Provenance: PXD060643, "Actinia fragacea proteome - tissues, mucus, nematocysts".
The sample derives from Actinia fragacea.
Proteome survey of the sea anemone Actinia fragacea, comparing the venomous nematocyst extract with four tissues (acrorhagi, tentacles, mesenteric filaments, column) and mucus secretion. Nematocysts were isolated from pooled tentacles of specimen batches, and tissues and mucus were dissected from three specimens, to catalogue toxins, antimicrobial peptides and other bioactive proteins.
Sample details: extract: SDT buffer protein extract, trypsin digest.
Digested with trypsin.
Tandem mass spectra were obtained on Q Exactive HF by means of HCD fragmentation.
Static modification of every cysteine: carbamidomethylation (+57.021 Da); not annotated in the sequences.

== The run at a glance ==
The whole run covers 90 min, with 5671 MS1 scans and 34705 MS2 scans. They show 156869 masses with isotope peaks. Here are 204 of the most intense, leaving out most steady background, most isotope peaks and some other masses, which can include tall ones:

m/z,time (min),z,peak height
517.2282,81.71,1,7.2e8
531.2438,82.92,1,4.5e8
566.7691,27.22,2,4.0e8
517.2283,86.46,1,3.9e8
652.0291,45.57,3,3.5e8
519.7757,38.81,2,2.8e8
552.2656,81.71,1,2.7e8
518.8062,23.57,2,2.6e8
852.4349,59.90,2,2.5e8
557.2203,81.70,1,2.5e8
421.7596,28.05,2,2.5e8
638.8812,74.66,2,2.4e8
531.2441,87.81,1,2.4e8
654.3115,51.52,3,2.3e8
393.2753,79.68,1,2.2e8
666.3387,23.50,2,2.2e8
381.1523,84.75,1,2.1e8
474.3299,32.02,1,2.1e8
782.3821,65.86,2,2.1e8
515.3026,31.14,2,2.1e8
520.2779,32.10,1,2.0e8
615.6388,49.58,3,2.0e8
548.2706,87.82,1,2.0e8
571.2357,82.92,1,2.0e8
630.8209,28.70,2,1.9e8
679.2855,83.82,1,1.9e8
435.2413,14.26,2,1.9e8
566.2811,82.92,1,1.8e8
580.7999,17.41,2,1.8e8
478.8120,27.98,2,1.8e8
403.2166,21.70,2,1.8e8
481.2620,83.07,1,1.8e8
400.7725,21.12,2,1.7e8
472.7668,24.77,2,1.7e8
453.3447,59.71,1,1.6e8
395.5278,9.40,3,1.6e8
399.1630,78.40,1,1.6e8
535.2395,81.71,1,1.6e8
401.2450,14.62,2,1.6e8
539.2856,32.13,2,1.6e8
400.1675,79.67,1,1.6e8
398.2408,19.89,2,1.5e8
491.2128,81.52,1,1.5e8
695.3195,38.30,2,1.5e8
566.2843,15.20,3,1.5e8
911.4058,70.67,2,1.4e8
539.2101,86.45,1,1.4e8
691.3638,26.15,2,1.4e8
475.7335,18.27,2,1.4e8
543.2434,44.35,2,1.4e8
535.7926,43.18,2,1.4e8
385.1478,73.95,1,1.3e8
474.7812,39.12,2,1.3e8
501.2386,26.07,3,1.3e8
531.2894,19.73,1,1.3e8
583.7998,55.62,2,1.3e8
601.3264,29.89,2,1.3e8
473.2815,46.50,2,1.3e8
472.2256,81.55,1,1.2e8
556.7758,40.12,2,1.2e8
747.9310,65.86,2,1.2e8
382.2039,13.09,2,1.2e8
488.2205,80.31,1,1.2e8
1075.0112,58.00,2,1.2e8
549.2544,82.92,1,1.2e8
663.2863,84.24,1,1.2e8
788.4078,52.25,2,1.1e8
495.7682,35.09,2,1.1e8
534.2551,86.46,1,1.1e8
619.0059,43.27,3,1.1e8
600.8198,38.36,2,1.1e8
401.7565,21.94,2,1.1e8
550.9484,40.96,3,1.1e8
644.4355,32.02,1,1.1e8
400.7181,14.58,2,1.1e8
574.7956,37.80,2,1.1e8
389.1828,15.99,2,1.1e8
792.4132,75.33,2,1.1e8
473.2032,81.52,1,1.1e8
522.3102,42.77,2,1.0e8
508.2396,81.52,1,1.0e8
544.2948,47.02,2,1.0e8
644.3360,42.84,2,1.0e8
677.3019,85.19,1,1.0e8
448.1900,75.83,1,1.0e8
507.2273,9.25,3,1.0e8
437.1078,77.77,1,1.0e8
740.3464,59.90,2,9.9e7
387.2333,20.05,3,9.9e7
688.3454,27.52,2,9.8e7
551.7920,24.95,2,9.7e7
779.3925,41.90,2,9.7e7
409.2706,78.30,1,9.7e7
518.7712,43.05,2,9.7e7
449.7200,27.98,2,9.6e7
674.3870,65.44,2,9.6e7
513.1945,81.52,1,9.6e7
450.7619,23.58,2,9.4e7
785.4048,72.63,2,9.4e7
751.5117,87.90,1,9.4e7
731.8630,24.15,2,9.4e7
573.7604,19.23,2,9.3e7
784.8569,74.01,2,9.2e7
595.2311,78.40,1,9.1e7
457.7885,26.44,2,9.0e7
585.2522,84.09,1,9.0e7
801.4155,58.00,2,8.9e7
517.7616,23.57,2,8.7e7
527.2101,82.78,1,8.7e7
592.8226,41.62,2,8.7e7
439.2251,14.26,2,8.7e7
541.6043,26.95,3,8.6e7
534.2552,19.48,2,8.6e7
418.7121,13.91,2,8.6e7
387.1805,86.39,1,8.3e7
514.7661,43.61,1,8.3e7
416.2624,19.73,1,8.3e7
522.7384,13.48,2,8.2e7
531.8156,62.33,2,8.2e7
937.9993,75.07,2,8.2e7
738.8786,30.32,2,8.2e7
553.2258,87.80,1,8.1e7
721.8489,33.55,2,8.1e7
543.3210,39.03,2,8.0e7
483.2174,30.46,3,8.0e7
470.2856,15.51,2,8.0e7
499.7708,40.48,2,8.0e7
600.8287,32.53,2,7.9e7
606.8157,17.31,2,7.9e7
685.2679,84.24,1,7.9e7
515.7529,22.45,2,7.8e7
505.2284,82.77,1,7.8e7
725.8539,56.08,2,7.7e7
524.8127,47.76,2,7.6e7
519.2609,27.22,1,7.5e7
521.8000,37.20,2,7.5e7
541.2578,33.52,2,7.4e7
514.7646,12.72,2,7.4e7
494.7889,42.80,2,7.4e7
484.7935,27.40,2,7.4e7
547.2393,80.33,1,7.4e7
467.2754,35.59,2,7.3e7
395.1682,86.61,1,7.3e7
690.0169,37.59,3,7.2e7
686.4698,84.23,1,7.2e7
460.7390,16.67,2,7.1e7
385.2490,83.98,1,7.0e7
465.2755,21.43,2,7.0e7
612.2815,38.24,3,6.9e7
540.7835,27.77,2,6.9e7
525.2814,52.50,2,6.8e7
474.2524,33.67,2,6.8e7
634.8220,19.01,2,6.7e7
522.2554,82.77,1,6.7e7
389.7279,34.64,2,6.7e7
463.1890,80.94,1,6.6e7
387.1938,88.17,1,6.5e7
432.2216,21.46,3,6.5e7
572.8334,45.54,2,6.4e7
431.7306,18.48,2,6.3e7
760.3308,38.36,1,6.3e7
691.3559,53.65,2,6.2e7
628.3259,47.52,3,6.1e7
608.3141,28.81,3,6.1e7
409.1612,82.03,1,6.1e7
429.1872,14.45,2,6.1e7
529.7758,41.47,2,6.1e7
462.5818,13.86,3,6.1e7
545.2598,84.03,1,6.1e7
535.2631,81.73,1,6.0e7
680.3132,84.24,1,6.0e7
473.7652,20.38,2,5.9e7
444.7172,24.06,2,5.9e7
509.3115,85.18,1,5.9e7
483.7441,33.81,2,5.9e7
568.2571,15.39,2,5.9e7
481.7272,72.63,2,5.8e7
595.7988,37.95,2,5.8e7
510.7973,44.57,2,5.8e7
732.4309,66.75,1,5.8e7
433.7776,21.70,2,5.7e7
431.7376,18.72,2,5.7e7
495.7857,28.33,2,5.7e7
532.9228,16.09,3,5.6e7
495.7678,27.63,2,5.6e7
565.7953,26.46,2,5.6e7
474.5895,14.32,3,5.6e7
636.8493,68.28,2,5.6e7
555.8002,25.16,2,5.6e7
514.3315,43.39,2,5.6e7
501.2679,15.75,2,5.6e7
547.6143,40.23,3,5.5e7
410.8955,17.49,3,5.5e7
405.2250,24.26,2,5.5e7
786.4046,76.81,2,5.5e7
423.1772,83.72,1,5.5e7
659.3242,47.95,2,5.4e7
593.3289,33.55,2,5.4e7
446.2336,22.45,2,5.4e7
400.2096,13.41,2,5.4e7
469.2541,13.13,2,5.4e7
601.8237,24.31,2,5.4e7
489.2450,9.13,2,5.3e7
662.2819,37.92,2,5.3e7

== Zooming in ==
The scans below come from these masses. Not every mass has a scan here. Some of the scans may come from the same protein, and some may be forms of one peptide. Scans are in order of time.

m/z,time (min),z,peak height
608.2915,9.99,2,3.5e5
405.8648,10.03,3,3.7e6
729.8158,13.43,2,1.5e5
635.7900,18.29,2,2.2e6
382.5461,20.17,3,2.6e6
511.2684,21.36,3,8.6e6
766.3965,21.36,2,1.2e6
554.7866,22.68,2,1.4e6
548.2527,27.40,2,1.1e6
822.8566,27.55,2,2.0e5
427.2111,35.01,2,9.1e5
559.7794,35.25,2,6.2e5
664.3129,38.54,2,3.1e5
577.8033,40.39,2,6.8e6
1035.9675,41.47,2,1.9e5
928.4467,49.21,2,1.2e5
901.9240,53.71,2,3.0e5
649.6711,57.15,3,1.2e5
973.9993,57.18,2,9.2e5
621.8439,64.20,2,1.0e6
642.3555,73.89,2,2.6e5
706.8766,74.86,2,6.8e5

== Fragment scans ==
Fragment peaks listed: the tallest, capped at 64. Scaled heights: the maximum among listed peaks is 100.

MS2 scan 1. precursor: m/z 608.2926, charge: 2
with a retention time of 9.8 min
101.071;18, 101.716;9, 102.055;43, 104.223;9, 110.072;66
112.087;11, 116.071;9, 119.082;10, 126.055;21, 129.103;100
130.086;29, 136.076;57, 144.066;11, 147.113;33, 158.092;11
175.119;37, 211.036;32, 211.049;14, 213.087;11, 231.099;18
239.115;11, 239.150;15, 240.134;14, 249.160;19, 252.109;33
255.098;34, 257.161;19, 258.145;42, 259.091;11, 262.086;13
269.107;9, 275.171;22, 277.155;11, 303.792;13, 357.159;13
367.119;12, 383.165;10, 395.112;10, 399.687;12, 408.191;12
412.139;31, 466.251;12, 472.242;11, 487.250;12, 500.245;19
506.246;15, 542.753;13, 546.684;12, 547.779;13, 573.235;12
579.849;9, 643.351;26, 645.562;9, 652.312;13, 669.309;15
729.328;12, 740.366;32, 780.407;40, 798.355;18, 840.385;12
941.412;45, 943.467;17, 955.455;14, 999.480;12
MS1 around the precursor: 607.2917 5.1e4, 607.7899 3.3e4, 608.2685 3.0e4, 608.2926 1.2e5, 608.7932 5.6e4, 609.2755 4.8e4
Sequences that fit:
#1 [Acetyl]-TEYHRPDQK (99%)
Source protein: transketolase (LOC116305455, A0A6P8IW28, Actinia tenebrosa)
What each peak is:
101.071;18 "Imm-Q", 101.716;9 "?", 102.055;43 "Imm-E", 104.223;9 "?", 110.072;66 "Imm-H"
112.087;11 "Imm-R-NH3", 116.071;9 "a1", 119.082;10 "?", 126.055;21 "?", 129.103;100 "y1-H2O"
130.086;29 "y1-NH3", 136.076;57 "Imm-Y", 144.066;11 "b1", 147.113;33 "y1", 158.092;11 "?"
175.119;37 "?", 211.036;32 "?", 211.049;14 "?", 213.087;11 "?", 231.099;18 "?"
239.115;11 "?", 239.150;15 "?", 240.134;14 "?", 249.160;19 "?", 252.109;33 "?"
255.098;34 "b2-H2O", 257.161;19 "y2-H2O", 258.145;42 "y2-NH3", 259.091;11 "?", 262.086;13 "?"
269.107;9 "?", 275.171;22 "y2", 277.155;11 "?", 303.792;13 "?", 357.159;13 "?"
367.119;12 "?", 383.165;10 "?", 395.112;10 "?", 399.687;12 "?", 408.191;12 "?"
412.139;31 "?", 466.251;12 "?", 472.242;11 "y7²⁺", 487.250;12 "y4", 500.245;19 "?"
506.246;15 "HRPD internal", 542.753;13 "?", 546.684;12 "?", 547.779;13 "?", 573.235;12 "b4"
579.849;9 "?", 643.351;26 "y5", 645.562;9 "?", 652.312;13 "?", 669.309;15 "?"
729.328;12 "b5", 740.366;32 "?", 780.407;40 "y6", 798.355;18 "?", 840.385;12 "?"
941.412;45 "b7", 943.467;17 "y7", 955.455;14 "?", 999.480;12 "?"

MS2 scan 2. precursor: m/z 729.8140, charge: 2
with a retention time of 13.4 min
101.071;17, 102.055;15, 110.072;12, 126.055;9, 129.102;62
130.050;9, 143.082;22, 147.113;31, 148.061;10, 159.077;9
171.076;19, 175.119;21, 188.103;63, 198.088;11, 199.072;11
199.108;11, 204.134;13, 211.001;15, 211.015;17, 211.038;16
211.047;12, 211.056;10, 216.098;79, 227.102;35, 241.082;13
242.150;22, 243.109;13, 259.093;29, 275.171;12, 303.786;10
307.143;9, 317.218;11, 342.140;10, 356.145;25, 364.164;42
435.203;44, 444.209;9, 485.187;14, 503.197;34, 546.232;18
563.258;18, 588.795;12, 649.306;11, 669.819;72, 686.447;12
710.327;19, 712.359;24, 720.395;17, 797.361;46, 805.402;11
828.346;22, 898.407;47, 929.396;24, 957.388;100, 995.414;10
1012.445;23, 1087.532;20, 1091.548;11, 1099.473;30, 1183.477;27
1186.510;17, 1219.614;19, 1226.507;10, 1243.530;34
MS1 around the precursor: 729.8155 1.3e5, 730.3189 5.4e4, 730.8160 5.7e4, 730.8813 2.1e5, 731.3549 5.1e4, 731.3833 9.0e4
Sequences that fit:
#1 NTGSSNTSFQAGCK (90%)
Source protein: Voltage-dependent anion-selective channel protein 2-like (LOC116298539, A0A6P8ICS7, Actinia tenebrosa)
What each peak is:
101.071;17 "Imm-Q", 102.055;15 "?", 110.072;12 "?", 126.055;9 "?", 129.102;62 "y1-H2O"
130.050;9 "?", 143.082;22 "?", 147.113;31 "y1", 148.061;10 "?", 159.077;9 "?"
171.076;19 "?", 175.119;21 "?", 188.103;63 "a2", 198.088;11 "b2-H2O", 199.072;11 "b2-NH3"
199.108;11 "?", 204.134;13 "?", 211.001;15 "?", 211.015;17 "?", 211.038;16 "?"
211.047;12 "?", 211.056;10 "?", 216.098;79 "b2", 227.102;35 "?", 241.082;13 "?"
242.150;22 "?", 243.109;13 "?", 259.093;29 "?", 275.171;12 "?", 303.786;10 "?"
307.143;9 "y2", 317.218;11 "?", 342.140;10 "b4-H2O", 356.145;25 "?", 364.164;42 "y3"
435.203;44 "y4", 444.209;9 "?", 485.187;14 "?", 503.197;34 "?", 546.232;18 "y5-NH3"
563.258;18 "y5", 588.795;12 "?", 649.306;11 "?", 669.819;72 "?", 686.447;12 "?"
710.327;19 "y6", 712.359;24 "?", 720.395;17 "?", 797.361;46 "y7", 805.402;11 "?"
828.346;22 "?", 898.407;47 "y8", 929.396;24 "?", 957.388;100 "?", 995.414;10 "y9-NH3"
1012.445;23 "y9", 1087.532;20 "?", 1091.548;11 "?", 1099.473;30 "y10", 1183.477;27 "?"
1186.510;17 "y11", 1219.614;19 "?", 1226.507;10 "y12-NH3", 1243.530;34 "y12"

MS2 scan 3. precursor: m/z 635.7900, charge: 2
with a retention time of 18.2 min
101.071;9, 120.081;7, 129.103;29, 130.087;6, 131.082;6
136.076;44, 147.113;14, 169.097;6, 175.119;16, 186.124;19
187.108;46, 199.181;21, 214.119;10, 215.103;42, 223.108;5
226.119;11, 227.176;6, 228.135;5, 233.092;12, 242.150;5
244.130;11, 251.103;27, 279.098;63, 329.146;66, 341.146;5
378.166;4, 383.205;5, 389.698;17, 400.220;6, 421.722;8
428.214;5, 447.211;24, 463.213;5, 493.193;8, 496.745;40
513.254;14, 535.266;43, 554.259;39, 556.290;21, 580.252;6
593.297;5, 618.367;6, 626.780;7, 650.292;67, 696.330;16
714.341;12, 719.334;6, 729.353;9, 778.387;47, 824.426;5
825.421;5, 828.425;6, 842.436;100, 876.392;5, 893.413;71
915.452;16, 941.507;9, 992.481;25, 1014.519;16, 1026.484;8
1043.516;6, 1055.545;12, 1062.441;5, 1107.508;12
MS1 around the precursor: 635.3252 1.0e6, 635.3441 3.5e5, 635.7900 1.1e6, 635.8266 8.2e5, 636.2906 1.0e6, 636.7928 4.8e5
Sequences that fit:
#1 YDVDKDSCIR (99%)
Source protein: Voltage-dependent anion-selective channel protein 2-like (LOC116298539, A0A6P8ICS7, Actinia tenebrosa)
What each peak is:
101.071;9 "?", 120.081;7 "?", 129.103;29 "?", 130.087;6 "?", 131.082;6 "?"
136.076;44 "Imm-Y", 147.113;14 "?", 169.097;6 "?", 175.119;16 "y1", 186.124;19 "?"
187.108;46 "DV-CO internal", 199.181;21 "?", 214.119;10 "?", 215.103;42 "DV internal", 223.108;5 "?"
226.119;11 "?", 227.176;6 "?", 228.135;5 "?", 233.092;12 "?", 242.150;5 "?"
244.130;11 "DK internal", 251.103;27 "a2", 279.098;63 "b2", 329.146;66 "?", 341.146;5 "?"
378.166;4 "b3", 383.205;5 "?", 389.698;17 "y6²⁺", 400.220;6 "?", 421.722;8 "?"
428.214;5 "?", 447.211;24 "y7²⁺", 463.213;5 "?", 493.193;8 "b4", 496.745;40 "y8²⁺"
513.254;14 "?", 535.266;43 "y4", 554.259;39 "y9²⁺", 556.290;21 "?", 580.252;6 "?"
593.297;5 "?", 618.367;6 "?", 626.780;7 "p-H2O²⁺", 650.292;67 "y5", 696.330;16 "?"
714.341;12 "?", 719.334;6 "?", 729.353;9 "?", 778.387;47 "y6", 824.426;5 "?"
825.421;5 "?", 828.425;6 "?", 842.436;100 "?", 876.392;5 "y7-NH3", 893.413;71 "y7"
915.452;16 "?", 941.507;9 "?", 992.481;25 "y8", 1014.519;16 "?", 1026.484;8 "?"
1043.516;6 "?", 1055.545;12 "?", 1062.441;5 "?", 1107.508;12 "y9"

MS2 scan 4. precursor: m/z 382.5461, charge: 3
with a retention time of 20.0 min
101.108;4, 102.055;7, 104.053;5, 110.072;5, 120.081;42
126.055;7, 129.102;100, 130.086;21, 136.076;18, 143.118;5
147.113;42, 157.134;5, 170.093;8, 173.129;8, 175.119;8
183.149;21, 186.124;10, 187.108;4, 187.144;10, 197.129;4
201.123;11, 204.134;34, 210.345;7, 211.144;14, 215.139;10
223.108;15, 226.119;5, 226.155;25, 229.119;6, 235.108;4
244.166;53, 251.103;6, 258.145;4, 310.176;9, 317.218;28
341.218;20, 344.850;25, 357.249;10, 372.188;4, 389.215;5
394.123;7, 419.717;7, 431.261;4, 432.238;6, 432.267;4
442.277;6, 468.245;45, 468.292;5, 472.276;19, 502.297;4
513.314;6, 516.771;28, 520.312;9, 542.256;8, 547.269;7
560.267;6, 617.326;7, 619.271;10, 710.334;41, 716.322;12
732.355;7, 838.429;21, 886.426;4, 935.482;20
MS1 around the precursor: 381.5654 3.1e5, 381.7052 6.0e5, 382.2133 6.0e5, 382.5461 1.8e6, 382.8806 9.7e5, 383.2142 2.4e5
Sequences that fit:
#1 IPPKYDDLGK (99%)
Source protein: Voltage-dependent anion-selective channel protein 2-like (LOC116298539, A0A6P8ICS7, Actinia tenebrosa)
What each peak is:
101.108;4 "Imm-K", 102.055;7 "?", 104.053;5 "?", 110.072;5 "?", 120.081;42 "?"
126.055;7 "?", 129.102;100 "y1-H2O", 130.086;21 "y1-NH3", 136.076;18 "Imm-Y", 143.118;5 "?"
147.113;42 "y1", 157.134;5 "?", 170.093;8 "?", 173.129;8 "?", 175.119;8 "?"
183.149;21 "a2", 186.124;10 "y2-H2O", 187.108;4 "y2-NH3", 187.144;10 "?", 197.129;4 "?"
201.123;11 "?", 204.134;34 "y2", 210.345;7 "?", 211.144;14 "b2", 215.139;10 "?"
223.108;15 "?", 226.119;5 "?", 226.155;25 "?", 229.119;6 "?", 235.108;4 "?"
244.166;53 "?", 251.103;6 "?", 258.145;4 "?", 310.176;9 "?", 317.218;28 "y3"
341.218;20 "?", 344.850;25 "y9³⁺", 357.249;10 "?", 372.188;4 "?", 389.215;5 "PKY internal"
394.123;7 "YDD internal", 419.717;7 "y7²⁺", 431.261;4 "?", 432.238;6 "?", 432.267;4 "?"
442.277;6 "?", 468.245;45 "y8²⁺", 468.292;5 "?", 472.276;19 "?", 502.297;4 "?"
513.314;6 "?", 516.771;28 "y9²⁺", 520.312;9 "?", 542.256;8 "?", 547.269;7 "y5"
560.267;6 "?", 617.326;7 "?", 619.271;10 "PKYDD internal", 710.334;41 "y6", 716.322;12 "PPKYDD internal"
732.355;7 "PKYDDL internal", 838.429;21 "y7", 886.426;4 "?", 935.482;20 "y8"

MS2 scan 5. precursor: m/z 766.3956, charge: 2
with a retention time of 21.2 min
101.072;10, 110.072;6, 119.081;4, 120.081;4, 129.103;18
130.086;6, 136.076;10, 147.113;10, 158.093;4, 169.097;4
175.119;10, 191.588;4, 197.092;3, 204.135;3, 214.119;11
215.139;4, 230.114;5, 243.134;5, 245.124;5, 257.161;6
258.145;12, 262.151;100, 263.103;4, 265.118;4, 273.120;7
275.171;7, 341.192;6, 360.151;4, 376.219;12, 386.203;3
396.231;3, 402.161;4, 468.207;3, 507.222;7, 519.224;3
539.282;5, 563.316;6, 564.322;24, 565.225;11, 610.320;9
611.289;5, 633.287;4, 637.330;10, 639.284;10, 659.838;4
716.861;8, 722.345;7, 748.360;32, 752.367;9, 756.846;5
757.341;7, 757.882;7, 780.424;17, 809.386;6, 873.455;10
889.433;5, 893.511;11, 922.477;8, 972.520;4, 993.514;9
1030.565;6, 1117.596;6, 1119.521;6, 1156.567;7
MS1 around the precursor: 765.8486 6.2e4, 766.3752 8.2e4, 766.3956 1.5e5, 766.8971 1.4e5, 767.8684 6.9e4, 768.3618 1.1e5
Sequences that fit:
#1 VNNSSHLGLAYTQK (99%)
Source protein: Voltage-dependent anion-selective channel protein 2-like (LOC116298539, A0A6P8ICS7, Actinia tenebrosa)
What each peak is:
101.072;10 "Imm-Q", 110.072;6 "Imm-H", 119.081;4 "?", 120.081;4 "?", 129.103;18 "y1-H2O"
130.086;6 "y1-NH3", 136.076;10 "Imm-Y", 147.113;10 "y1", 158.093;4 "?", 169.097;4 "?"
175.119;10 "?", 191.588;4 "?", 197.092;3 "b2-NH3", 204.135;3 "?", 214.119;11 "b2"
215.139;4 "?", 230.114;5 "?", 243.134;5 "?", 245.124;5 "?", 257.161;6 "y2-H2O"
258.145;12 "y2-NH3", 262.151;100 "?", 263.103;4 "?", 265.118;4 "?", 273.120;7 "?"
275.171;7 "y2", 341.192;6 "?", 360.151;4 "?", 376.219;12 "y3", 386.203;3 "?"
396.231;3 "?", 402.161;4 "?", 468.207;3 "?", 507.222;7 "?", 519.224;3 "?"
539.282;5 "y4", 563.316;6 "?", 564.322;24 "?", 565.225;11 "?", 610.320;9 "y5"
611.289;5 "a6", 633.287;4 "?", 637.330;10 "?", 639.284;10 "b6", 659.838;4 "y12²⁺"
716.861;8 "y13²⁺", 722.345;7 "?", 748.360;32 "?", 752.367;9 "b7", 756.846;5 "?"
757.341;7 "?", 757.882;7 "p-NH3²⁺", 780.424;17 "y7", 809.386;6 "b8", 873.455;10 "?"
889.433;5 "?", 893.511;11 "y8", 922.477;8 "b9", 972.520;4 "?", 993.514;9 "b10"
1030.565;6 "y9", 1117.596;6 "y10", 1119.521;6 "?", 1156.567;7 "b11"

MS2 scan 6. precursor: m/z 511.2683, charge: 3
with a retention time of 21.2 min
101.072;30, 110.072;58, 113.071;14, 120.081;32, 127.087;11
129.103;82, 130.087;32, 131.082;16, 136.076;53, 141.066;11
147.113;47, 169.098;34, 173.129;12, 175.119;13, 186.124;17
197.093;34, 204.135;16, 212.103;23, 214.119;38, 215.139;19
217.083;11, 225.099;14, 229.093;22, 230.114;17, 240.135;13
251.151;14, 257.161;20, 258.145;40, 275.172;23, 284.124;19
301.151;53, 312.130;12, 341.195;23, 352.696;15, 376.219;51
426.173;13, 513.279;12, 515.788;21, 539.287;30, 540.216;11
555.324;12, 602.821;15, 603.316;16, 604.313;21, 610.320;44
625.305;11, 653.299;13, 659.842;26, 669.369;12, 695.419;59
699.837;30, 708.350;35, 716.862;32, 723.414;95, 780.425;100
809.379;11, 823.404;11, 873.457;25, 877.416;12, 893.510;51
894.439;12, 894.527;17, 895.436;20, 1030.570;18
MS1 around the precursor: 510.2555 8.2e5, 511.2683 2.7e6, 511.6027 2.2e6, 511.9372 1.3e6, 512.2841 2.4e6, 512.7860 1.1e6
Same neutral mass as scan 5, in a different charge state and at about the same time. Recurring here: that scan's y3, y4, y5, y7, y8, y9, y12²⁺ and y13²⁺.
Sequences that fit:
#1 VNNSSHLGLAYTQK (99%)
Source protein: Voltage-dependent anion-selective channel protein 2-like (LOC116298539, A0A6P8ICS7, Actinia tenebrosa)
What each peak is:
101.072;30 "Imm-Q", 110.072;58 "Imm-H", 113.071;14 "?", 120.081;32 "?", 127.087;11 "?"
129.103;82 "y1-H2O", 130.087;32 "y1-NH3", 131.082;16 "?", 136.076;53 "Imm-Y", 141.066;11 "?"
147.113;47 "y1", 169.098;34 "?", 173.129;12 "?", 175.119;13 "?", 186.124;17 "a2"
197.093;34 "b2-NH3", 204.135;16 "?", 212.103;23 "TQ-H2O internal", 214.119;38 "b2", 215.139;19 "?"
217.083;11 "?", 225.099;14 "SH internal", 229.093;22 "NN internal", 230.114;17 "TQ internal", 240.135;13 "?"
251.151;14 "HL internal", 257.161;20 "y2-H2O", 258.145;40 "y2-NH3", 275.172;23 "y2", 284.124;19 "?"
301.151;53 "?", 312.130;12 "SSH internal", 341.195;23 "?", 352.696;15 "?", 376.219;51 "y3"
426.173;13 "NSSH internal", 513.279;12 "?", 515.788;21 "y9²⁺", 539.287;30 "y4", 540.216;11 "?"
555.324;12 "?", 602.821;15 "y11²⁺", 603.316;16 "?", 604.313;21 "?", 610.320;44 "y5"
625.305;11 "?", 653.299;13 "?", 659.842;26 "y12²⁺", 669.369;12 "?", 695.419;59 "?"
699.837;30 "?", 708.350;35 "y13-NH3²⁺", 716.862;32 "y13²⁺", 723.414;95 "?", 780.425;100 "y7"
809.379;11 "?", 823.404;11 "?", 873.457;25 "?", 877.416;12 "?", 893.510;51 "y8"
894.439;12 "?", 894.527;17 "?", 895.436;20 "?", 1030.570;18 "y9"

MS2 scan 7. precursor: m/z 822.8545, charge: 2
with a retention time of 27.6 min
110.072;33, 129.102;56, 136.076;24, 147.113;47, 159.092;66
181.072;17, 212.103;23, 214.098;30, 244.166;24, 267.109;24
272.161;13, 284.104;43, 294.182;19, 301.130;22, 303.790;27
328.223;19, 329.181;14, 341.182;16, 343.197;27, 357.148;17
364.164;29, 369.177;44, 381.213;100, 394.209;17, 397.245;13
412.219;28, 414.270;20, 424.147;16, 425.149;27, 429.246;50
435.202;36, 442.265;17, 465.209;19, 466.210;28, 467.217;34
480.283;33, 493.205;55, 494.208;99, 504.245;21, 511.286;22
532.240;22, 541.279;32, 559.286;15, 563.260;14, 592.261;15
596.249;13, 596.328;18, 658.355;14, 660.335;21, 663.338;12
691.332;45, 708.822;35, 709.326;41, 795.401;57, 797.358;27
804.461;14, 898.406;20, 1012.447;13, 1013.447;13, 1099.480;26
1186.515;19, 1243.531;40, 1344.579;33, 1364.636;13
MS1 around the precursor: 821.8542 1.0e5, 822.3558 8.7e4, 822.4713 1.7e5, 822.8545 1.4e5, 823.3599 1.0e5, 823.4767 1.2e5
Compared with scan 2, this peptide measures about 186.08 Da heavier. The peaks in common include that scan's y4, y5, y7, y8, y9, y10, y11 and y12.
Sequences that fit:
#1 WNTGSSNTSFQAGCK (99%)
Source protein: Voltage-dependent anion-selective channel protein 2-like (LOC116298539, A0A6P8ICS7, Actinia tenebrosa)
What each peak is:
110.072;33 "?", 129.102;56 "y1-H2O", 136.076;24 "?", 147.113;47 "y1", 159.092;66 "Imm-W"
181.072;17 "?", 212.103;23 "?", 214.098;30 "?", 244.166;24 "?", 267.109;24 "?"
272.161;13 "?", 284.104;43 "b2-NH3", 294.182;19 "?", 301.130;22 "b2", 303.790;27 "?"
328.223;19 "?", 329.181;14 "?", 341.182;16 "?", 343.197;27 "?", 357.148;17 "?"
364.164;29 "y3", 369.177;44 "?", 381.213;100 "?", 394.209;17 "?", 397.245;13 "?"
412.219;28 "?", 414.270;20 "?", 424.147;16 "?", 425.149;27 "?", 429.246;50 "?"
435.202;36 "y4", 442.265;17 "?", 465.209;19 "?", 466.210;28 "?", 467.217;34 "?"
480.283;33 "?", 493.205;55 "?", 494.208;99 "?", 504.245;21 "?", 511.286;22 "?"
532.240;22 "?", 541.279;32 "?", 559.286;15 "?", 563.260;14 "y5", 592.261;15 "?"
596.249;13 "?", 596.328;18 "?", 658.355;14 "?", 660.335;21 "?", 663.338;12 "?"
691.332;45 "?", 708.822;35 "?", 709.326;41 "?", 795.401;57 "?", 797.358;27 "y7"
804.461;14 "?", 898.406;20 "y8", 1012.447;13 "y9", 1013.447;13 "y9 isotope", 1099.480;26 "y10"
1186.515;19 "y11", 1243.531;40 "y12", 1344.579;33 "y13", 1364.636;13 "?"

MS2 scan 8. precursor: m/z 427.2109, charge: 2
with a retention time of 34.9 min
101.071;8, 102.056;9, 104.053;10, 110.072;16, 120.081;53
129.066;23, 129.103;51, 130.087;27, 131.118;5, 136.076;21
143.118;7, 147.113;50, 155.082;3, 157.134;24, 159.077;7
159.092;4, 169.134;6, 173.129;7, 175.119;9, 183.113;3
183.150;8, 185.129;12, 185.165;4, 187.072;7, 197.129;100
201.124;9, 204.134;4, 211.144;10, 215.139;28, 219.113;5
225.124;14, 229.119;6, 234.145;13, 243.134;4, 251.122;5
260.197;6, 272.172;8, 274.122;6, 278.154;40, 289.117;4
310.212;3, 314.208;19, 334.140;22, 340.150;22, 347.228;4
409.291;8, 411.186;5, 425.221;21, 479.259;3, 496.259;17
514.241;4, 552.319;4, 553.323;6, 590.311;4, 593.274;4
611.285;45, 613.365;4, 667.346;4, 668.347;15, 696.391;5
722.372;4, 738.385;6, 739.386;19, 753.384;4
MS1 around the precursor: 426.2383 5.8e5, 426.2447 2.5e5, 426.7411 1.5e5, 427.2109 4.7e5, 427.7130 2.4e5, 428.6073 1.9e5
Sequences that fit:
#1 EIDAFMK (99%)
Source protein: Calretinin-like isoform X1 (LOC116306418, A0A6P8IY05, Actinia tenebrosa)
What each peak is:
101.071;8 "?", 102.056;9 "a1", 104.053;10 "Imm-M", 110.072;16 "?", 120.081;53 "Imm-F"
129.066;23 "?", 129.103;51 "y1-H2O", 130.087;27 "y1-NH3", 131.118;5 "?", 136.076;21 "?"
143.118;7 "?", 147.113;50 "y1", 155.082;3 "?", 157.134;24 "?", 159.077;7 "?"
159.092;4 "?", 169.134;6 "?", 173.129;7 "?", 175.119;9 "?", 183.113;3 "?"
183.150;8 "?", 185.129;12 "?", 185.165;4 "?", 187.072;7 "?", 197.129;100 "?"
201.124;9 "?", 204.134;4 "?", 211.144;10 "?", 215.139;28 "a2", 219.113;5 "?"
225.124;14 "b2-H2O", 229.119;6 "?", 234.145;13 "?", 243.134;4 "b2", 251.122;5 "?"
260.197;6 "?", 272.172;8 "?", 274.122;6 "?", 278.154;40 "y2", 289.117;4 "?"
310.212;3 "?", 314.208;19 "?", 334.140;22 "DAF internal", 340.150;22 "b3-H2O", 347.228;4 "?"
409.291;8 "?", 411.186;5 "b4-H2O", 425.221;21 "y3", 479.259;3 "?", 496.259;17 "y4"
514.241;4 "?", 552.319;4 "?", 553.323;6 "?", 590.311;4 "?", 593.274;4 "y5-H2O"
611.285;45 "y5", 613.365;4 "?", 667.346;4 "?", 668.347;15 "?", 696.391;5 "?"
722.372;4 "?", 738.385;6 "?", 739.386;19 "?", 753.384;4 "?"

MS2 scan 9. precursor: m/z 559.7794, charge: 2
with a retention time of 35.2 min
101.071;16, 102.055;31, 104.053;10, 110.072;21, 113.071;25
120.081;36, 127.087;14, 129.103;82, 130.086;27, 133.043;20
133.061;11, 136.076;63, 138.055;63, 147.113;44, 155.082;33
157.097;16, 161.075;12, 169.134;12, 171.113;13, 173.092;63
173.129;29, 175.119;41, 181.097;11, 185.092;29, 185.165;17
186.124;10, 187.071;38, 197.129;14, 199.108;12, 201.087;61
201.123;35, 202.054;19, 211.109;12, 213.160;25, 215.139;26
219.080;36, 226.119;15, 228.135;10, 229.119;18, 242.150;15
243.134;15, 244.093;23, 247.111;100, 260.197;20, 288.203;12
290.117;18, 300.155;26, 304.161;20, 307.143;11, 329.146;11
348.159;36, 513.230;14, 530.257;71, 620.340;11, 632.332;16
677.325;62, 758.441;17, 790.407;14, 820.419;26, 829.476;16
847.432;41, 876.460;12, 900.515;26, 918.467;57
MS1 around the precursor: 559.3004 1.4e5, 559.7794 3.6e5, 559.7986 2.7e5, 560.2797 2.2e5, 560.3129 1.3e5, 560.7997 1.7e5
Sequences that fit:
#1 AEAGLFPEER (99%)
Source protein: transketolase (LOC116305455, A0A6P8IW28, Actinia tenebrosa)
What each peak is:
101.071;16 "?", 102.055;31 "Imm-E", 104.053;10 "?", 110.072;21 "?", 113.071;25 "?"
120.081;36 "Imm-F", 127.087;14 "?", 129.103;82 "?", 130.086;27 "?", 133.043;20 "?"
133.061;11 "?", 136.076;63 "?", 138.055;63 "?", 147.113;44 "?", 155.082;33 "?"
157.097;16 "?", 161.075;12 "?", 169.134;12 "?", 171.113;13 "?", 173.092;63 "a2"
173.129;29 "?", 175.119;41 "y1", 181.097;11 "?", 185.092;29 "?", 185.165;17 "?"
186.124;10 "?", 187.071;38 "?", 197.129;14 "?", 199.108;12 "?", 201.087;61 "b2"
201.123;35 "?", 202.054;19 "?", 211.109;12 "?", 213.160;25 "?", 215.139;26 "?"
219.080;36 "?", 226.119;15 "?", 228.135;10 "?", 229.119;18 "?", 242.150;15 "AGL internal"
243.134;15 "?", 244.093;23 "?", 247.111;100 "?", 260.197;20 "?", 288.203;12 "?"
290.117;18 "?", 300.155;26 "?", 304.161;20 "y2", 307.143;11 "?", 329.146;11 "b4"
348.159;36 "?", 513.230;14 "y4-NH3", 530.257;71 "y4", 620.340;11 "?", 632.332;16 "?"
677.325;62 "y5", 758.441;17 "?", 790.407;14 "y6", 820.419;26 "?", 829.476;16 "?"
847.432;41 "y7", 876.460;12 "?", 900.515;26 "?", 918.467;57 "y8"

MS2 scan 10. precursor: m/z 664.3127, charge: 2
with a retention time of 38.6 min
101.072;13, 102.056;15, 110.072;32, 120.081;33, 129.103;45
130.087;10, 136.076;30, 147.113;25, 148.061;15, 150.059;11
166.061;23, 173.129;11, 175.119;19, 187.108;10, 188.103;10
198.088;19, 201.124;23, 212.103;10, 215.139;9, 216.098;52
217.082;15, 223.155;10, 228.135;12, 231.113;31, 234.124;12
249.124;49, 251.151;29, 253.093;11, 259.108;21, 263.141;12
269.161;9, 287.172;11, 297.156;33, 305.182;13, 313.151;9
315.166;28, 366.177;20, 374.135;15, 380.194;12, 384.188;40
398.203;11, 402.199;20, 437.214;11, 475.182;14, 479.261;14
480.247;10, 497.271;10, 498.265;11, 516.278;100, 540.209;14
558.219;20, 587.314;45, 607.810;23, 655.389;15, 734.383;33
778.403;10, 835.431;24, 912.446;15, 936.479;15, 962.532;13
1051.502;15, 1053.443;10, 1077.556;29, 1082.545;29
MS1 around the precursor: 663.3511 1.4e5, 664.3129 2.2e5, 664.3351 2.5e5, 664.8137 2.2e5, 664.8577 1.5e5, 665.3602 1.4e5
Sequences that fit:
#1 EFDTTFAPNTGK (99%)
Source protein: Voltage-dependent anion-selective channel protein 2-like (LOC116298539, A0A6P8ICS7, Actinia tenebrosa)
What each peak is:
101.072;13 "?", 102.056;15 "a1", 110.072;32 "?", 120.081;33 "Imm-F", 129.103;45 "y1-H2O"
130.087;10 "y1-NH3", 136.076;30 "?", 147.113;25 "y1", 148.061;15 "?", 150.059;11 "?"
166.061;23 "?", 173.129;11 "?", 175.119;19 "?", 187.108;10 "y2-NH3", 188.103;10 "?"
198.088;19 "?", 201.124;23 "?", 212.103;10 "?", 215.139;9 "?", 216.098;52 "?"
217.082;15 "?", 223.155;10 "?", 228.135;12 "?", 231.113;31 "?", 234.124;12 "?"
249.124;49 "a2", 251.151;29 "?", 253.093;11 "?", 259.108;21 "b2-H2O", 263.141;12 "?"
269.161;9 "?", 287.172;11 "y3-H2O", 297.156;33 "?", 305.182;13 "y3", 313.151;9 "PNT internal"
315.166;28 "?", 366.177;20 "?", 374.135;15 "b3-H2O", 380.194;12 "?", 384.188;40 "APNT internal"
398.203;11 "?", 402.199;20 "y4-NH3", 437.214;11 "?", 475.182;14 "b4-H2O", 479.261;14 "?"
480.247;10 "?", 497.271;10 "?", 498.265;11 "y5-H2O", 516.278;100 "y5", 540.209;14 "?"
558.219;20 "?", 587.314;45 "y6", 607.810;23 "?", 655.389;15 "?", 734.383;33 "y7"
778.403;10 "?", 835.431;24 "y8", 912.446;15 "?", 936.479;15 "y9", 962.532;13 "?"
1051.502;15 "y10", 1053.443;10 "?", 1077.556;29 "?", 1082.545;29 "?"

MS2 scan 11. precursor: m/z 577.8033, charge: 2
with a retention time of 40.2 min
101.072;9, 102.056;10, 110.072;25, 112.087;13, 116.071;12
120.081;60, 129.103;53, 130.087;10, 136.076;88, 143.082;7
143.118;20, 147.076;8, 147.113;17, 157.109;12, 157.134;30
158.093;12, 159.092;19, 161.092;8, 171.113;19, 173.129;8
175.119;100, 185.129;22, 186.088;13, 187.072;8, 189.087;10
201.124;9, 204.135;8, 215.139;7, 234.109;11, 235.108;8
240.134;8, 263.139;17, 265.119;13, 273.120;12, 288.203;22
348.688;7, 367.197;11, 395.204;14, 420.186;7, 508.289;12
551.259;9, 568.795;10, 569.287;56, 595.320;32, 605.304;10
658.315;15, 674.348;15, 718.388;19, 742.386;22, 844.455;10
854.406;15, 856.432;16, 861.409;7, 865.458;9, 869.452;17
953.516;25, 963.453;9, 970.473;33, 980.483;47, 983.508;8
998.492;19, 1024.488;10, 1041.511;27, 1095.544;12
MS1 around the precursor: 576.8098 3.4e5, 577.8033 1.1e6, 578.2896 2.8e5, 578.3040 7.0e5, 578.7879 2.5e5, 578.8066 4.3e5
Sequences that fit:
#1 IANNFSLGYR (99%)
Source protein: Voltage-dependent anion-selective channel protein 2-like (LOC116298539, A0A6P8ICS7, Actinia tenebrosa)
What each peak is:
101.072;9 "?", 102.056;10 "?", 110.072;25 "?", 112.087;13 "Imm-R-NH3", 116.071;12 "?"
120.081;60 "Imm-F", 129.103;53 "?", 130.087;10 "?", 136.076;88 "Imm-Y", 143.082;7 "?"
143.118;20 "LG-CO internal", 147.076;8 "?", 147.113;17 "?", 157.109;12 "y1-H2O", 157.134;30 "a2"
158.093;12 "y1-NH3", 159.092;19 "?", 161.092;8 "?", 171.113;19 "LG internal", 173.129;8 "SL-CO internal"
175.119;100 "y1", 185.129;22 "b2", 186.088;13 "AN internal", 187.072;8 "?", 189.087;10 "?"
201.124;9 "SL internal", 204.135;8 "?", 215.139;7 "?", 234.109;11 "?", 235.108;8 "FS internal"
240.134;8 "?", 263.139;17 "?", 265.119;13 "?", 273.120;12 "?", 288.203;22 "?"
348.688;7 "?", 367.197;11 "?", 395.204;14 "y3", 420.186;7 "?", 508.289;12 "y4"
551.259;9 "?", 568.795;10 "p-H2O²⁺", 569.287;56 "p-NH3²⁺", 595.320;32 "y5", 605.304;10 "?"
658.315;15 "?", 674.348;15 "?", 718.388;19 "?", 742.386;22 "y6", 844.455;10 "?"
854.406;15 "?", 856.432;16 "y7", 861.409;7 "?", 865.458;9 "?", 869.452;17 "?"
953.516;25 "?", 963.453;9 "b9-NH3", 970.473;33 "y8", 980.483;47 "b9", 983.508;8 "?"
998.492;19 "?", 1024.488;10 "y9-NH3", 1041.511;27 "y9", 1095.544;12 "?"

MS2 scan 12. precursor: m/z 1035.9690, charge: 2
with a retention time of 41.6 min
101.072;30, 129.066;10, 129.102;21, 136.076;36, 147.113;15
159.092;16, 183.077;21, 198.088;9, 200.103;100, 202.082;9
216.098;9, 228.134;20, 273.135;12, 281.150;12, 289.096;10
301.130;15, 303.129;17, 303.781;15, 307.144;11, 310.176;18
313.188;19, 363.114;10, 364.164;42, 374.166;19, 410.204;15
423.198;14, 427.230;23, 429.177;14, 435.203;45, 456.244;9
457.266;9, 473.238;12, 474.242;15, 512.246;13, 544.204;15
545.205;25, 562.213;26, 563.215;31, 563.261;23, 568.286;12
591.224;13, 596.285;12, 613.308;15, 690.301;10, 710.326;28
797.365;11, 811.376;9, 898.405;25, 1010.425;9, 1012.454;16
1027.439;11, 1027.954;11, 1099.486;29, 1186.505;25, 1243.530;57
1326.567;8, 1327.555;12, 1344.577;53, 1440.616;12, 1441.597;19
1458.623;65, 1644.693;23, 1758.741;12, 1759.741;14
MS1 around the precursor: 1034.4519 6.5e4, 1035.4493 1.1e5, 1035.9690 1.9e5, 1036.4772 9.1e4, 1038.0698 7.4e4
Relative to scan 7, this peptide measures about 426.23 Da heavier. Shared peaks include that scan's y5, y7, y8, y9, y10, y11, y12 and y13.
Sequences that fit:
#1 AQLNWNTGSSNTSFQAGCK (99%)
Source protein: Voltage-dependent anion-selective channel protein 2-like (LOC116298539, A0A6P8ICS7, Actinia tenebrosa)
What each peak is:
101.072;30 "Imm-Q", 129.066;10 "AG internal", 129.102;21 "y1-H2O", 136.076;36 "?", 147.113;15 "y1"
159.092;16 "Imm-W", 183.077;21 "b2-NH3", 198.088;9 "NT-H2O internal", 200.103;100 "b2", 202.082;9 "SN internal"
216.098;9 "NT internal", 228.134;20 "LN internal", 273.135;12 "NW-CO internal", 281.150;12 "?", 289.096;10 "AGC internal"
301.130;15 "NW internal", 303.129;17 "SNT internal", 303.781;15 "?", 307.144;11 "y2", 310.176;18 "?"
313.188;19 "b3", 363.114;10 "?", 364.164;42 "y3", 374.166;19 "?", 410.204;15 "b4-NH3"
423.198;14 "?", 427.230;23 "b4", 429.177;14 "?", 435.203;45 "y4", 456.244;9 "?"
457.266;9 "?", 473.238;12 "?", 474.242;15 "?", 512.246;13 "?", 544.204;15 "?"
545.205;25 "?", 562.213;26 "?", 563.215;31 "?", 563.261;23 "y5", 568.286;12 "?"
591.224;13 "?", 596.285;12 "b5-NH3", 613.308;15 "b5", 690.301;10 "?", 710.326;28 "y6"
797.365;11 "y7", 811.376;9 "b7-NH3", 898.405;25 "y8", 1010.425;9 "?", 1012.454;16 "y9"
1027.439;11 "p-NH3²⁺", 1027.954;11 "?", 1099.486;29 "y10", 1186.505;25 "y11", 1243.530;57 "y12"
1326.567;8 "y13-H2O", 1327.555;12 "y13-NH3", 1344.577;53 "y13", 1440.616;12 "y14-H2O", 1441.597;19 "y14-NH3"
1458.623;65 "y14", 1644.693;23 "y15", 1758.741;12 "y16", 1759.741;14 "y16 isotope"

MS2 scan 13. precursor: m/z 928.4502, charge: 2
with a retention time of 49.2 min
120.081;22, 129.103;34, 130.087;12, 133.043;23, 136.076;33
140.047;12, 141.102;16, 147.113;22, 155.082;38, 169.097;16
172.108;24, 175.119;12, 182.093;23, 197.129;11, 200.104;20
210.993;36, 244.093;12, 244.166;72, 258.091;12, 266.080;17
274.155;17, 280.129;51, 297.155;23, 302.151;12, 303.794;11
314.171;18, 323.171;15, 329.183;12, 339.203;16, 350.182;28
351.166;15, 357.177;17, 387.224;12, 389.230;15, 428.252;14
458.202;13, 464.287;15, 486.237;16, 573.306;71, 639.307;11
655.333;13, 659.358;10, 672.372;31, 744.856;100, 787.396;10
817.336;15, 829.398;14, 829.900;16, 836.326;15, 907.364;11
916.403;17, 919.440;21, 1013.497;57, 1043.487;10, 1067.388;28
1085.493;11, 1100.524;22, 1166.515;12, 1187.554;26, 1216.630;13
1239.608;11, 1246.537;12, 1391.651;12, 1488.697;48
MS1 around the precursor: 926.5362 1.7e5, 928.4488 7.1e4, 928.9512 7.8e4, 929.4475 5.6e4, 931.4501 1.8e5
Sequences that fit:
#1 QAPAPGFSSPEDVPTMPK (99%)
Source protein: ATPase family AAA domain-containing protein 3-like (LOC116308275, A0A6P8JDE1, Actinia tenebrosa)
What each peak is:
120.081;22 "Imm-F", 129.103;34 "y1-H2O", 130.087;12 "y1-NH3", 133.043;23 "?", 136.076;33 "?"
140.047;12 "?", 141.102;16 "AP-CO internal", 147.113;22 "y1", 155.082;38 "PG internal", 169.097;16 "AP internal"
172.108;24 "a2", 175.119;12 "?", 182.093;23 "b2-H2O", 197.129;11 "VP internal", 200.104;20 "b2"
210.993;36 "?", 244.093;12 "?", 244.166;72 "y2", 258.091;12 "?", 266.080;17 "?"
274.155;17 "?", 280.129;51 "b3-NH3", 297.155;23 "b3", 302.151;12 "PGF internal", 303.794;11 "?"
314.171;18 "?", 323.171;15 "PAPG internal", 329.183;12 "?", 339.203;16 "?", 350.182;28 "b4-H2O"
351.166;15 "b4-NH3", 357.177;17 "?", 387.224;12 "?", 389.230;15 "?", 428.252;14 "?"
458.202;13 "?", 464.287;15 "?", 486.237;16 "?", 573.306;71 "y5", 639.307;11 "?"
655.333;13 "?", 659.358;10 "?", 672.372;31 "y6", 744.856;100 "y14²⁺", 787.396;10 "y7"
817.336;15 "?", 829.398;14 "?", 829.900;16 "?", 836.326;15 "?", 907.364;11 "?"
916.403;17 "?", 919.440;21 "p-H2O²⁺", 1013.497;57 "y9", 1043.487;10 "?", 1067.388;28 "?"
1085.493;11 "?", 1100.524;22 "y10", 1166.515;12 "b12-H2O", 1187.554;26 "y11", 1216.630;13 "?"
1239.608;11 "?", 1246.537;12 "?", 1391.651;12 "y13", 1488.697;48 "y14"

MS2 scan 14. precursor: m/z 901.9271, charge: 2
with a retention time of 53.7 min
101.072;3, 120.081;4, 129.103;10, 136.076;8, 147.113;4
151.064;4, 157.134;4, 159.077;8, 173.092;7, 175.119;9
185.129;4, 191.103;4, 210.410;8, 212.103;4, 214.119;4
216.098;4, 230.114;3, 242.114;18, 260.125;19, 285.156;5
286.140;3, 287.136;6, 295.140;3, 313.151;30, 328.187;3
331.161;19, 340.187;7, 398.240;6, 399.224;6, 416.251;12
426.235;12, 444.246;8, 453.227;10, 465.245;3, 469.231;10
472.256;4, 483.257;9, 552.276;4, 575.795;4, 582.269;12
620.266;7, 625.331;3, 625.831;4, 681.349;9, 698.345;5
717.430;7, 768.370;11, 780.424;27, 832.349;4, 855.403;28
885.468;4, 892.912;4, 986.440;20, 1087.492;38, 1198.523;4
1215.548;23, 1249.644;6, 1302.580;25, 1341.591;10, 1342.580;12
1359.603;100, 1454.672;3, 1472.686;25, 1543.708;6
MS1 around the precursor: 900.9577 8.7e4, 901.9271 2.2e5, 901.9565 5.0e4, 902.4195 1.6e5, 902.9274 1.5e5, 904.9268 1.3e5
Sequences that fit:
#1 TGTAIGSQTMSSVEFMR (99%)
Source protein: Calretinin-like isoform X1 (LOC116306418, A0A6P8IY05, Actinia tenebrosa)
What each peak is:
101.072;3 "Imm-Q", 120.081;4 "Imm-F", 129.103;10 "?", 136.076;8 "?", 147.113;4 "?"
151.064;4 "?", 157.134;4 "AI-CO internal", 159.077;8 "b2", 173.092;7 "TA internal", 175.119;9 "y1"
185.129;4 "AI internal", 191.103;4 "?", 210.410;8 "?", 212.103;4 "QT-H2O internal", 214.119;4 "?"
216.098;4 "SQ internal", 230.114;3 "QT internal", 242.114;18 "b3-H2O", 260.125;19 "b3", 285.156;5 "?"
286.140;3 "?", 287.136;6 "?", 295.140;3 "?", 313.151;30 "b4-H2O", 328.187;3 "?"
331.161;19 "b4", 340.187;7 "?", 398.240;6 "?", 399.224;6 "?", 416.251;12 "a5"
426.235;12 "b5-H2O", 444.246;8 "b5", 453.227;10 "y3", 465.245;3 "?", 469.231;10 "?"
472.256;4 "?", 483.257;9 "b6-H2O", 552.276;4 "?", 575.795;4 "?", 582.269;12 "y4"
620.266;7 "?", 625.331;3 "?", 625.831;4 "?", 681.349;9 "?", 698.345;5 "b8-H2O"
717.430;7 "?", 768.370;11 "y6", 780.424;27 "?", 832.349;4 "?", 855.403;28 "y7"
885.468;4 "?", 892.912;4 "p-H2O²⁺", 986.440;20 "y8", 1087.492;38 "y9", 1198.523;4 "y10-NH3"
1215.548;23 "y10", 1249.644;6 "?", 1302.580;25 "y11", 1341.591;10 "y12-H2O", 1342.580;12 "y12-NH3"
1359.603;100 "y12", 1454.672;3 "y13-H2O", 1472.686;25 "y13", 1543.708;6 "?"

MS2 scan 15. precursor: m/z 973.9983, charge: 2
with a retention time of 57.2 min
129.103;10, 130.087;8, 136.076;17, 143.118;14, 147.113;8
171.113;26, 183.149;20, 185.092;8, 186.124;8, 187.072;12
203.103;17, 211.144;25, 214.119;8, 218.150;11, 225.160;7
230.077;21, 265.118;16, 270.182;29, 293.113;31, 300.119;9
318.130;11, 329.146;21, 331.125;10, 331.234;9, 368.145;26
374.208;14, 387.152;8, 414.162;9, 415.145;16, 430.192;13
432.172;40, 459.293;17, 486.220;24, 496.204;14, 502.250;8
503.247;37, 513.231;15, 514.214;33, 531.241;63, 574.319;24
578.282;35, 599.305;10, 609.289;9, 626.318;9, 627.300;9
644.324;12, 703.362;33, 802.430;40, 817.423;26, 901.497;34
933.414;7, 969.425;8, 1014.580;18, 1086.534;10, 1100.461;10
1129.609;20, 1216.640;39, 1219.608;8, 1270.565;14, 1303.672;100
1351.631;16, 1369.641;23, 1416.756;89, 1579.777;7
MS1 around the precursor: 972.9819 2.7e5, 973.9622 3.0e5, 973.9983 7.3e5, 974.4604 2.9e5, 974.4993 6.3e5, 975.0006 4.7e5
Sequences that fit:
#1 TTDNVLSSDIVVEDQIAK (99%)
Source protein: Voltage-dependent anion-selective channel protein 2-like (LOC116298539, A0A6P8ICS7, Actinia tenebrosa)
What each peak is:
129.103;10 "y1-H2O", 130.087;8 "y1-NH3", 136.076;17 "?", 143.118;14 "?", 147.113;8 "y1"
171.113;26 "?", 183.149;20 "?", 185.092;8 "b2-H2O", 186.124;8 "NV-CO internal", 187.072;12 "?"
203.103;17 "b2", 211.144;25 "?", 214.119;8 "NV internal", 218.150;11 "y2", 225.160;7 "?"
230.077;21 "DN internal", 265.118;16 "?", 270.182;29 "?", 293.113;31 "?", 300.119;9 "b3-H2O"
318.130;11 "b3", 329.146;21 "DNV internal", 331.125;10 "TDN internal", 331.234;9 "y3", 368.145;26 "?"
374.208;14 "?", 387.152;8 "?", 414.162;9 "b4-H2O", 415.145;16 "b4-NH3", 430.192;13 "TDNV internal"
432.172;40 "b4", 459.293;17 "y4", 486.220;24 "EDQI internal", 496.204;14 "?", 502.250;8 "?"
503.247;37 "a5", 513.231;15 "b5-H2O", 514.214;33 "b5-NH3", 531.241;63 "b5", 574.319;24 "y5"
578.282;35 "?", 599.305;10 "?", 609.289;9 "?", 626.318;9 "b6-H2O", 627.300;9 "b6-NH3"
644.324;12 "b6", 703.362;33 "y6", 802.430;40 "y7", 817.423;26 "?", 901.497;34 "y8"
933.414;7 "b9", 969.425;8 "?", 1014.580;18 "y9", 1086.534;10 "?", 1100.461;10 "?"
1129.609;20 "y10", 1216.640;39 "y11", 1219.608;8 "?", 1270.565;14 "?", 1303.672;100 "y12"
1351.631;16 "?", 1369.641;23 "?", 1416.756;89 "y13", 1579.777;7 "?"

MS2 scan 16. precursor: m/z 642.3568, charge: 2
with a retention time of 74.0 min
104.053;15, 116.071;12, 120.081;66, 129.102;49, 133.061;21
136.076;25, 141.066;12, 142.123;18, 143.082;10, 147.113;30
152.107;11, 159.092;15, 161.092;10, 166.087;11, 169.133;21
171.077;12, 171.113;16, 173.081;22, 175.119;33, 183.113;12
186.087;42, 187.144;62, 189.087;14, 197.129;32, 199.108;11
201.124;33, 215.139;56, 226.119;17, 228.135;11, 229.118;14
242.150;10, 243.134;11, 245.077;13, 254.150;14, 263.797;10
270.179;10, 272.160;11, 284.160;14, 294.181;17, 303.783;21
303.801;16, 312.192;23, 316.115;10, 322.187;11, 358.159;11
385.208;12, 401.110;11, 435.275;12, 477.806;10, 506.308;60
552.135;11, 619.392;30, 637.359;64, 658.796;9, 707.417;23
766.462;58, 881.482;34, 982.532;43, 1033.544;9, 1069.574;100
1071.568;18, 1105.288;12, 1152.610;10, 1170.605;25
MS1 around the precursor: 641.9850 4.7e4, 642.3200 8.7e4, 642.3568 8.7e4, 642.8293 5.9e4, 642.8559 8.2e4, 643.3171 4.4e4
Sequences that fit:
#1 LTSTDFIAIFR (99%)
Source protein: Calretinin-like isoform X1 (LOC116306418, A0A6P8IY05, Actinia tenebrosa)
What each peak is:
104.053;15 "?", 116.071;12 "?", 120.081;66 "Imm-F", 129.102;49 "?", 133.061;21 "?"
136.076;25 "?", 141.066;12 "?", 142.123;18 "?", 143.082;10 "?", 147.113;30 "?"
152.107;11 "?", 159.092;15 "?", 161.092;10 "TS-CO internal", 166.087;11 "?", 169.133;21 "?"
171.077;12 "TS-H2O internal", 171.113;16 "?", 173.081;22 "?", 175.119;33 "y1", 183.113;12 "?"
186.087;42 "?", 187.144;62 "a2", 189.087;14 "TS internal", 197.129;32 "b2-H2O", 199.108;11 "?"
201.124;33 "?", 215.139;56 "b2", 226.119;17 "?", 228.135;11 "?", 229.118;14 "?"
242.150;10 "?", 243.134;11 "?", 245.077;13 "?", 254.150;14 "?", 263.797;10 "?"
270.179;10 "?", 272.160;11 "?", 284.160;14 "b3-H2O", 294.181;17 "?", 303.783;21 "?"
303.801;16 "?", 312.192;23 "?", 316.115;10 "?", 322.187;11 "y2", 358.159;11 "?"
385.208;12 "b4-H2O", 401.110;11 "?", 435.275;12 "y3", 477.806;10 "?", 506.308;60 "y4"
552.135;11 "?", 619.392;30 "y5", 637.359;64 "?", 658.796;9 "?", 707.417;23 "?"
766.462;58 "y6", 881.482;34 "y7", 982.532;43 "y8", 1033.544;9 "?", 1069.574;100 "y9"
1071.568;18 "?", 1105.288;12 "?", 1152.610;10 "y10-H2O", 1170.605;25 "y10"

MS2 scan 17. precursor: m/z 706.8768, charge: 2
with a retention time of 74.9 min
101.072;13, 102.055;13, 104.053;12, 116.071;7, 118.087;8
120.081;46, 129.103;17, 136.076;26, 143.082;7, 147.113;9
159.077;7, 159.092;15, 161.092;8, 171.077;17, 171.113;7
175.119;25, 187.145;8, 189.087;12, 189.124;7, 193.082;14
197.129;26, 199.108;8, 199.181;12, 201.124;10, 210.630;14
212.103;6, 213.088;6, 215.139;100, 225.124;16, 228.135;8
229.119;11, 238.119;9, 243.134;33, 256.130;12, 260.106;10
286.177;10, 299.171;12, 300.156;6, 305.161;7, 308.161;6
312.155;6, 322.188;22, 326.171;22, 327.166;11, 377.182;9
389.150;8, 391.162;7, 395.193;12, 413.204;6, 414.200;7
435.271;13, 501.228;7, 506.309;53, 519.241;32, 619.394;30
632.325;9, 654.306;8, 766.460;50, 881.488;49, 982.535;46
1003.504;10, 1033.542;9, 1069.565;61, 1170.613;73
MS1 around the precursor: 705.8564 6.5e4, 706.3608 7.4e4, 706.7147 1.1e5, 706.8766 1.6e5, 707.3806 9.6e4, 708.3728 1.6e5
Compared with scan 16, this peptide measures about 129.04 Da heavier. Recurring here: that scan's y3, y4, y5, y6, y7, y8, y9 and y10.
Sequences that fit:
#1 ELTSTDFIAIFR (99%)
Source protein: Calretinin-like isoform X1 (LOC116306418, A0A6P8IY05, Actinia tenebrosa)
What each peak is:
101.072;13 "?", 102.055;13 "a1", 104.053;12 "?", 116.071;7 "?", 118.087;8 "?"
120.081;46 "Imm-F", 129.103;17 "?", 136.076;26 "?", 143.082;7 "?", 147.113;9 "?"
159.077;7 "?", 159.092;15 "?", 161.092;8 "TS-CO internal", 171.077;17 "TS-H2O internal", 171.113;7 "?"
175.119;25 "y1", 187.145;8 "?", 189.087;12 "TS internal", 189.124;7 "?", 193.082;14 "?"
197.129;26 "?", 199.108;8 "?", 199.181;12 "?", 201.124;10 "?", 210.630;14 "?"
212.103;6 "?", 213.088;6 "?", 215.139;100 "a2", 225.124;16 "b2-H2O", 228.135;8 "?"
229.119;11 "?", 238.119;9 "?", 243.134;33 "b2", 256.130;12 "?", 260.106;10 "?"
286.177;10 "?", 299.171;12 "?", 300.156;6 "?", 305.161;7 "y2-NH3", 308.161;6 "?"
312.155;6 "?", 322.188;22 "y2", 326.171;22 "b3-H2O", 327.166;11 "?", 377.182;9 "?"
389.150;8 "?", 391.162;7 "?", 395.193;12 "?", 413.204;6 "b4-H2O", 414.200;7 "?"
435.271;13 "y3", 501.228;7 "?", 506.309;53 "y4", 519.241;32 "?", 619.394;30 "y5"
632.325;9 "?", 654.306;8 "?", 766.460;50 "y6", 881.488;49 "y7", 982.535;46 "y8"
1003.504;10 "?", 1033.542;9 "?", 1069.565;61 "y9", 1170.613;73 "y10"

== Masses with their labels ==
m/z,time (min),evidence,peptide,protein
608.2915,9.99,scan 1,[Acetyl]-TEYHRPDQK,transketolase (A0A6P8IW28)
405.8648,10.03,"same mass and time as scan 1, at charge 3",[Acetyl]-TEYHRPDQK,transketolase (A0A6P8IW28)
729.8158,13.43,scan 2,NTGSSNTSFQAGCK,Voltage-dependent anion-selective channel protein 2-like (A0A6P8ICS7)
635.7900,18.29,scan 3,YDVDKDSCIR,Voltage-dependent anion-selective channel protein 2-like (A0A6P8ICS7)
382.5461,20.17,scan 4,IPPKYDDLGK,Voltage-dependent anion-selective channel protein 2-like (A0A6P8ICS7)
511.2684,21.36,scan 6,VNNSSHLGLAYTQK,Voltage-dependent anion-selective channel protein 2-like (A0A6P8ICS7)
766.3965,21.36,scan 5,VNNSSHLGLAYTQK,Voltage-dependent anion-selective channel protein 2-like (A0A6P8ICS7)
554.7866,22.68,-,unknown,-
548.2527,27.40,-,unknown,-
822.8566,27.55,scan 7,WNTGSSNTSFQAGCK,Voltage-dependent anion-selective channel protein 2-like (A0A6P8ICS7)
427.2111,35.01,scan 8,EIDAFMK,Calretinin-like isoform X1 (A0A6P8IY05)
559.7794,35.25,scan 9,AEAGLFPEER,transketolase (A0A6P8IW28)
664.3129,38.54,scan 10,EFDTTFAPNTGK,Voltage-dependent anion-selective channel protein 2-like (A0A6P8ICS7)
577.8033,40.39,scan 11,IANNFSLGYR,Voltage-dependent anion-selective channel protein 2-like (A0A6P8ICS7)
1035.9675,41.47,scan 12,AQLNWNTGSSNTSFQAGCK,Voltage-dependent anion-selective channel protein 2-like (A0A6P8ICS7)
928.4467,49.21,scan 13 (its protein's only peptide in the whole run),QAPAPGFSSPEDVPTMPK,ATPase family AAA domain-containing protein 3-like (A0A6P8JDE1) (rests on one peptide)
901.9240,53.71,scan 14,TGTAIGSQTMSSVEFMR,Calretinin-like isoform X1 (A0A6P8IY05)
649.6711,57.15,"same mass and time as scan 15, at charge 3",TTDNVLSSDIVVEDQIAK,Voltage-dependent anion-selective channel protein 2-like (A0A6P8ICS7)
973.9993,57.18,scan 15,TTDNVLSSDIVVEDQIAK,Voltage-dependent anion-selective channel protein 2-like (A0A6P8ICS7)
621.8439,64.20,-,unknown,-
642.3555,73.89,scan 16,LTSTDFIAIFR,Calretinin-like isoform X1 (A0A6P8IY05)
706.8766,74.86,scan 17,ELTSTDFIAIFR,Calretinin-like isoform X1 (A0A6P8IY05)

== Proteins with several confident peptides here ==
- Scans 1 and 9: 2 peptides of transketolase (LOC116305455, A0A6P8IW28, Actinia tenebrosa). These scans cover residues 2-10 and 87-96 of its 625 residues.
- Scans 2, 3, 4, 5, 6, 7, 10, 11, 12 and 15: 9 peptides of Voltage-dependent anion-selective channel protein 2-like (LOC116298539, A0A6P8ICS7, Actinia tenebrosa). These scans cover residues 4-13, 77-94, 99-110, 166-175, 207-235 and 238-251 of its 284 residues.
- Scans 8, 14, 16 and 17: 4 peptides of Calretinin-like isoform X1 (LOC116306418, A0A6P8IY05, Actinia tenebrosa). These scans cover residues 53-64, 78-84 and 143-159 of its 331 residues.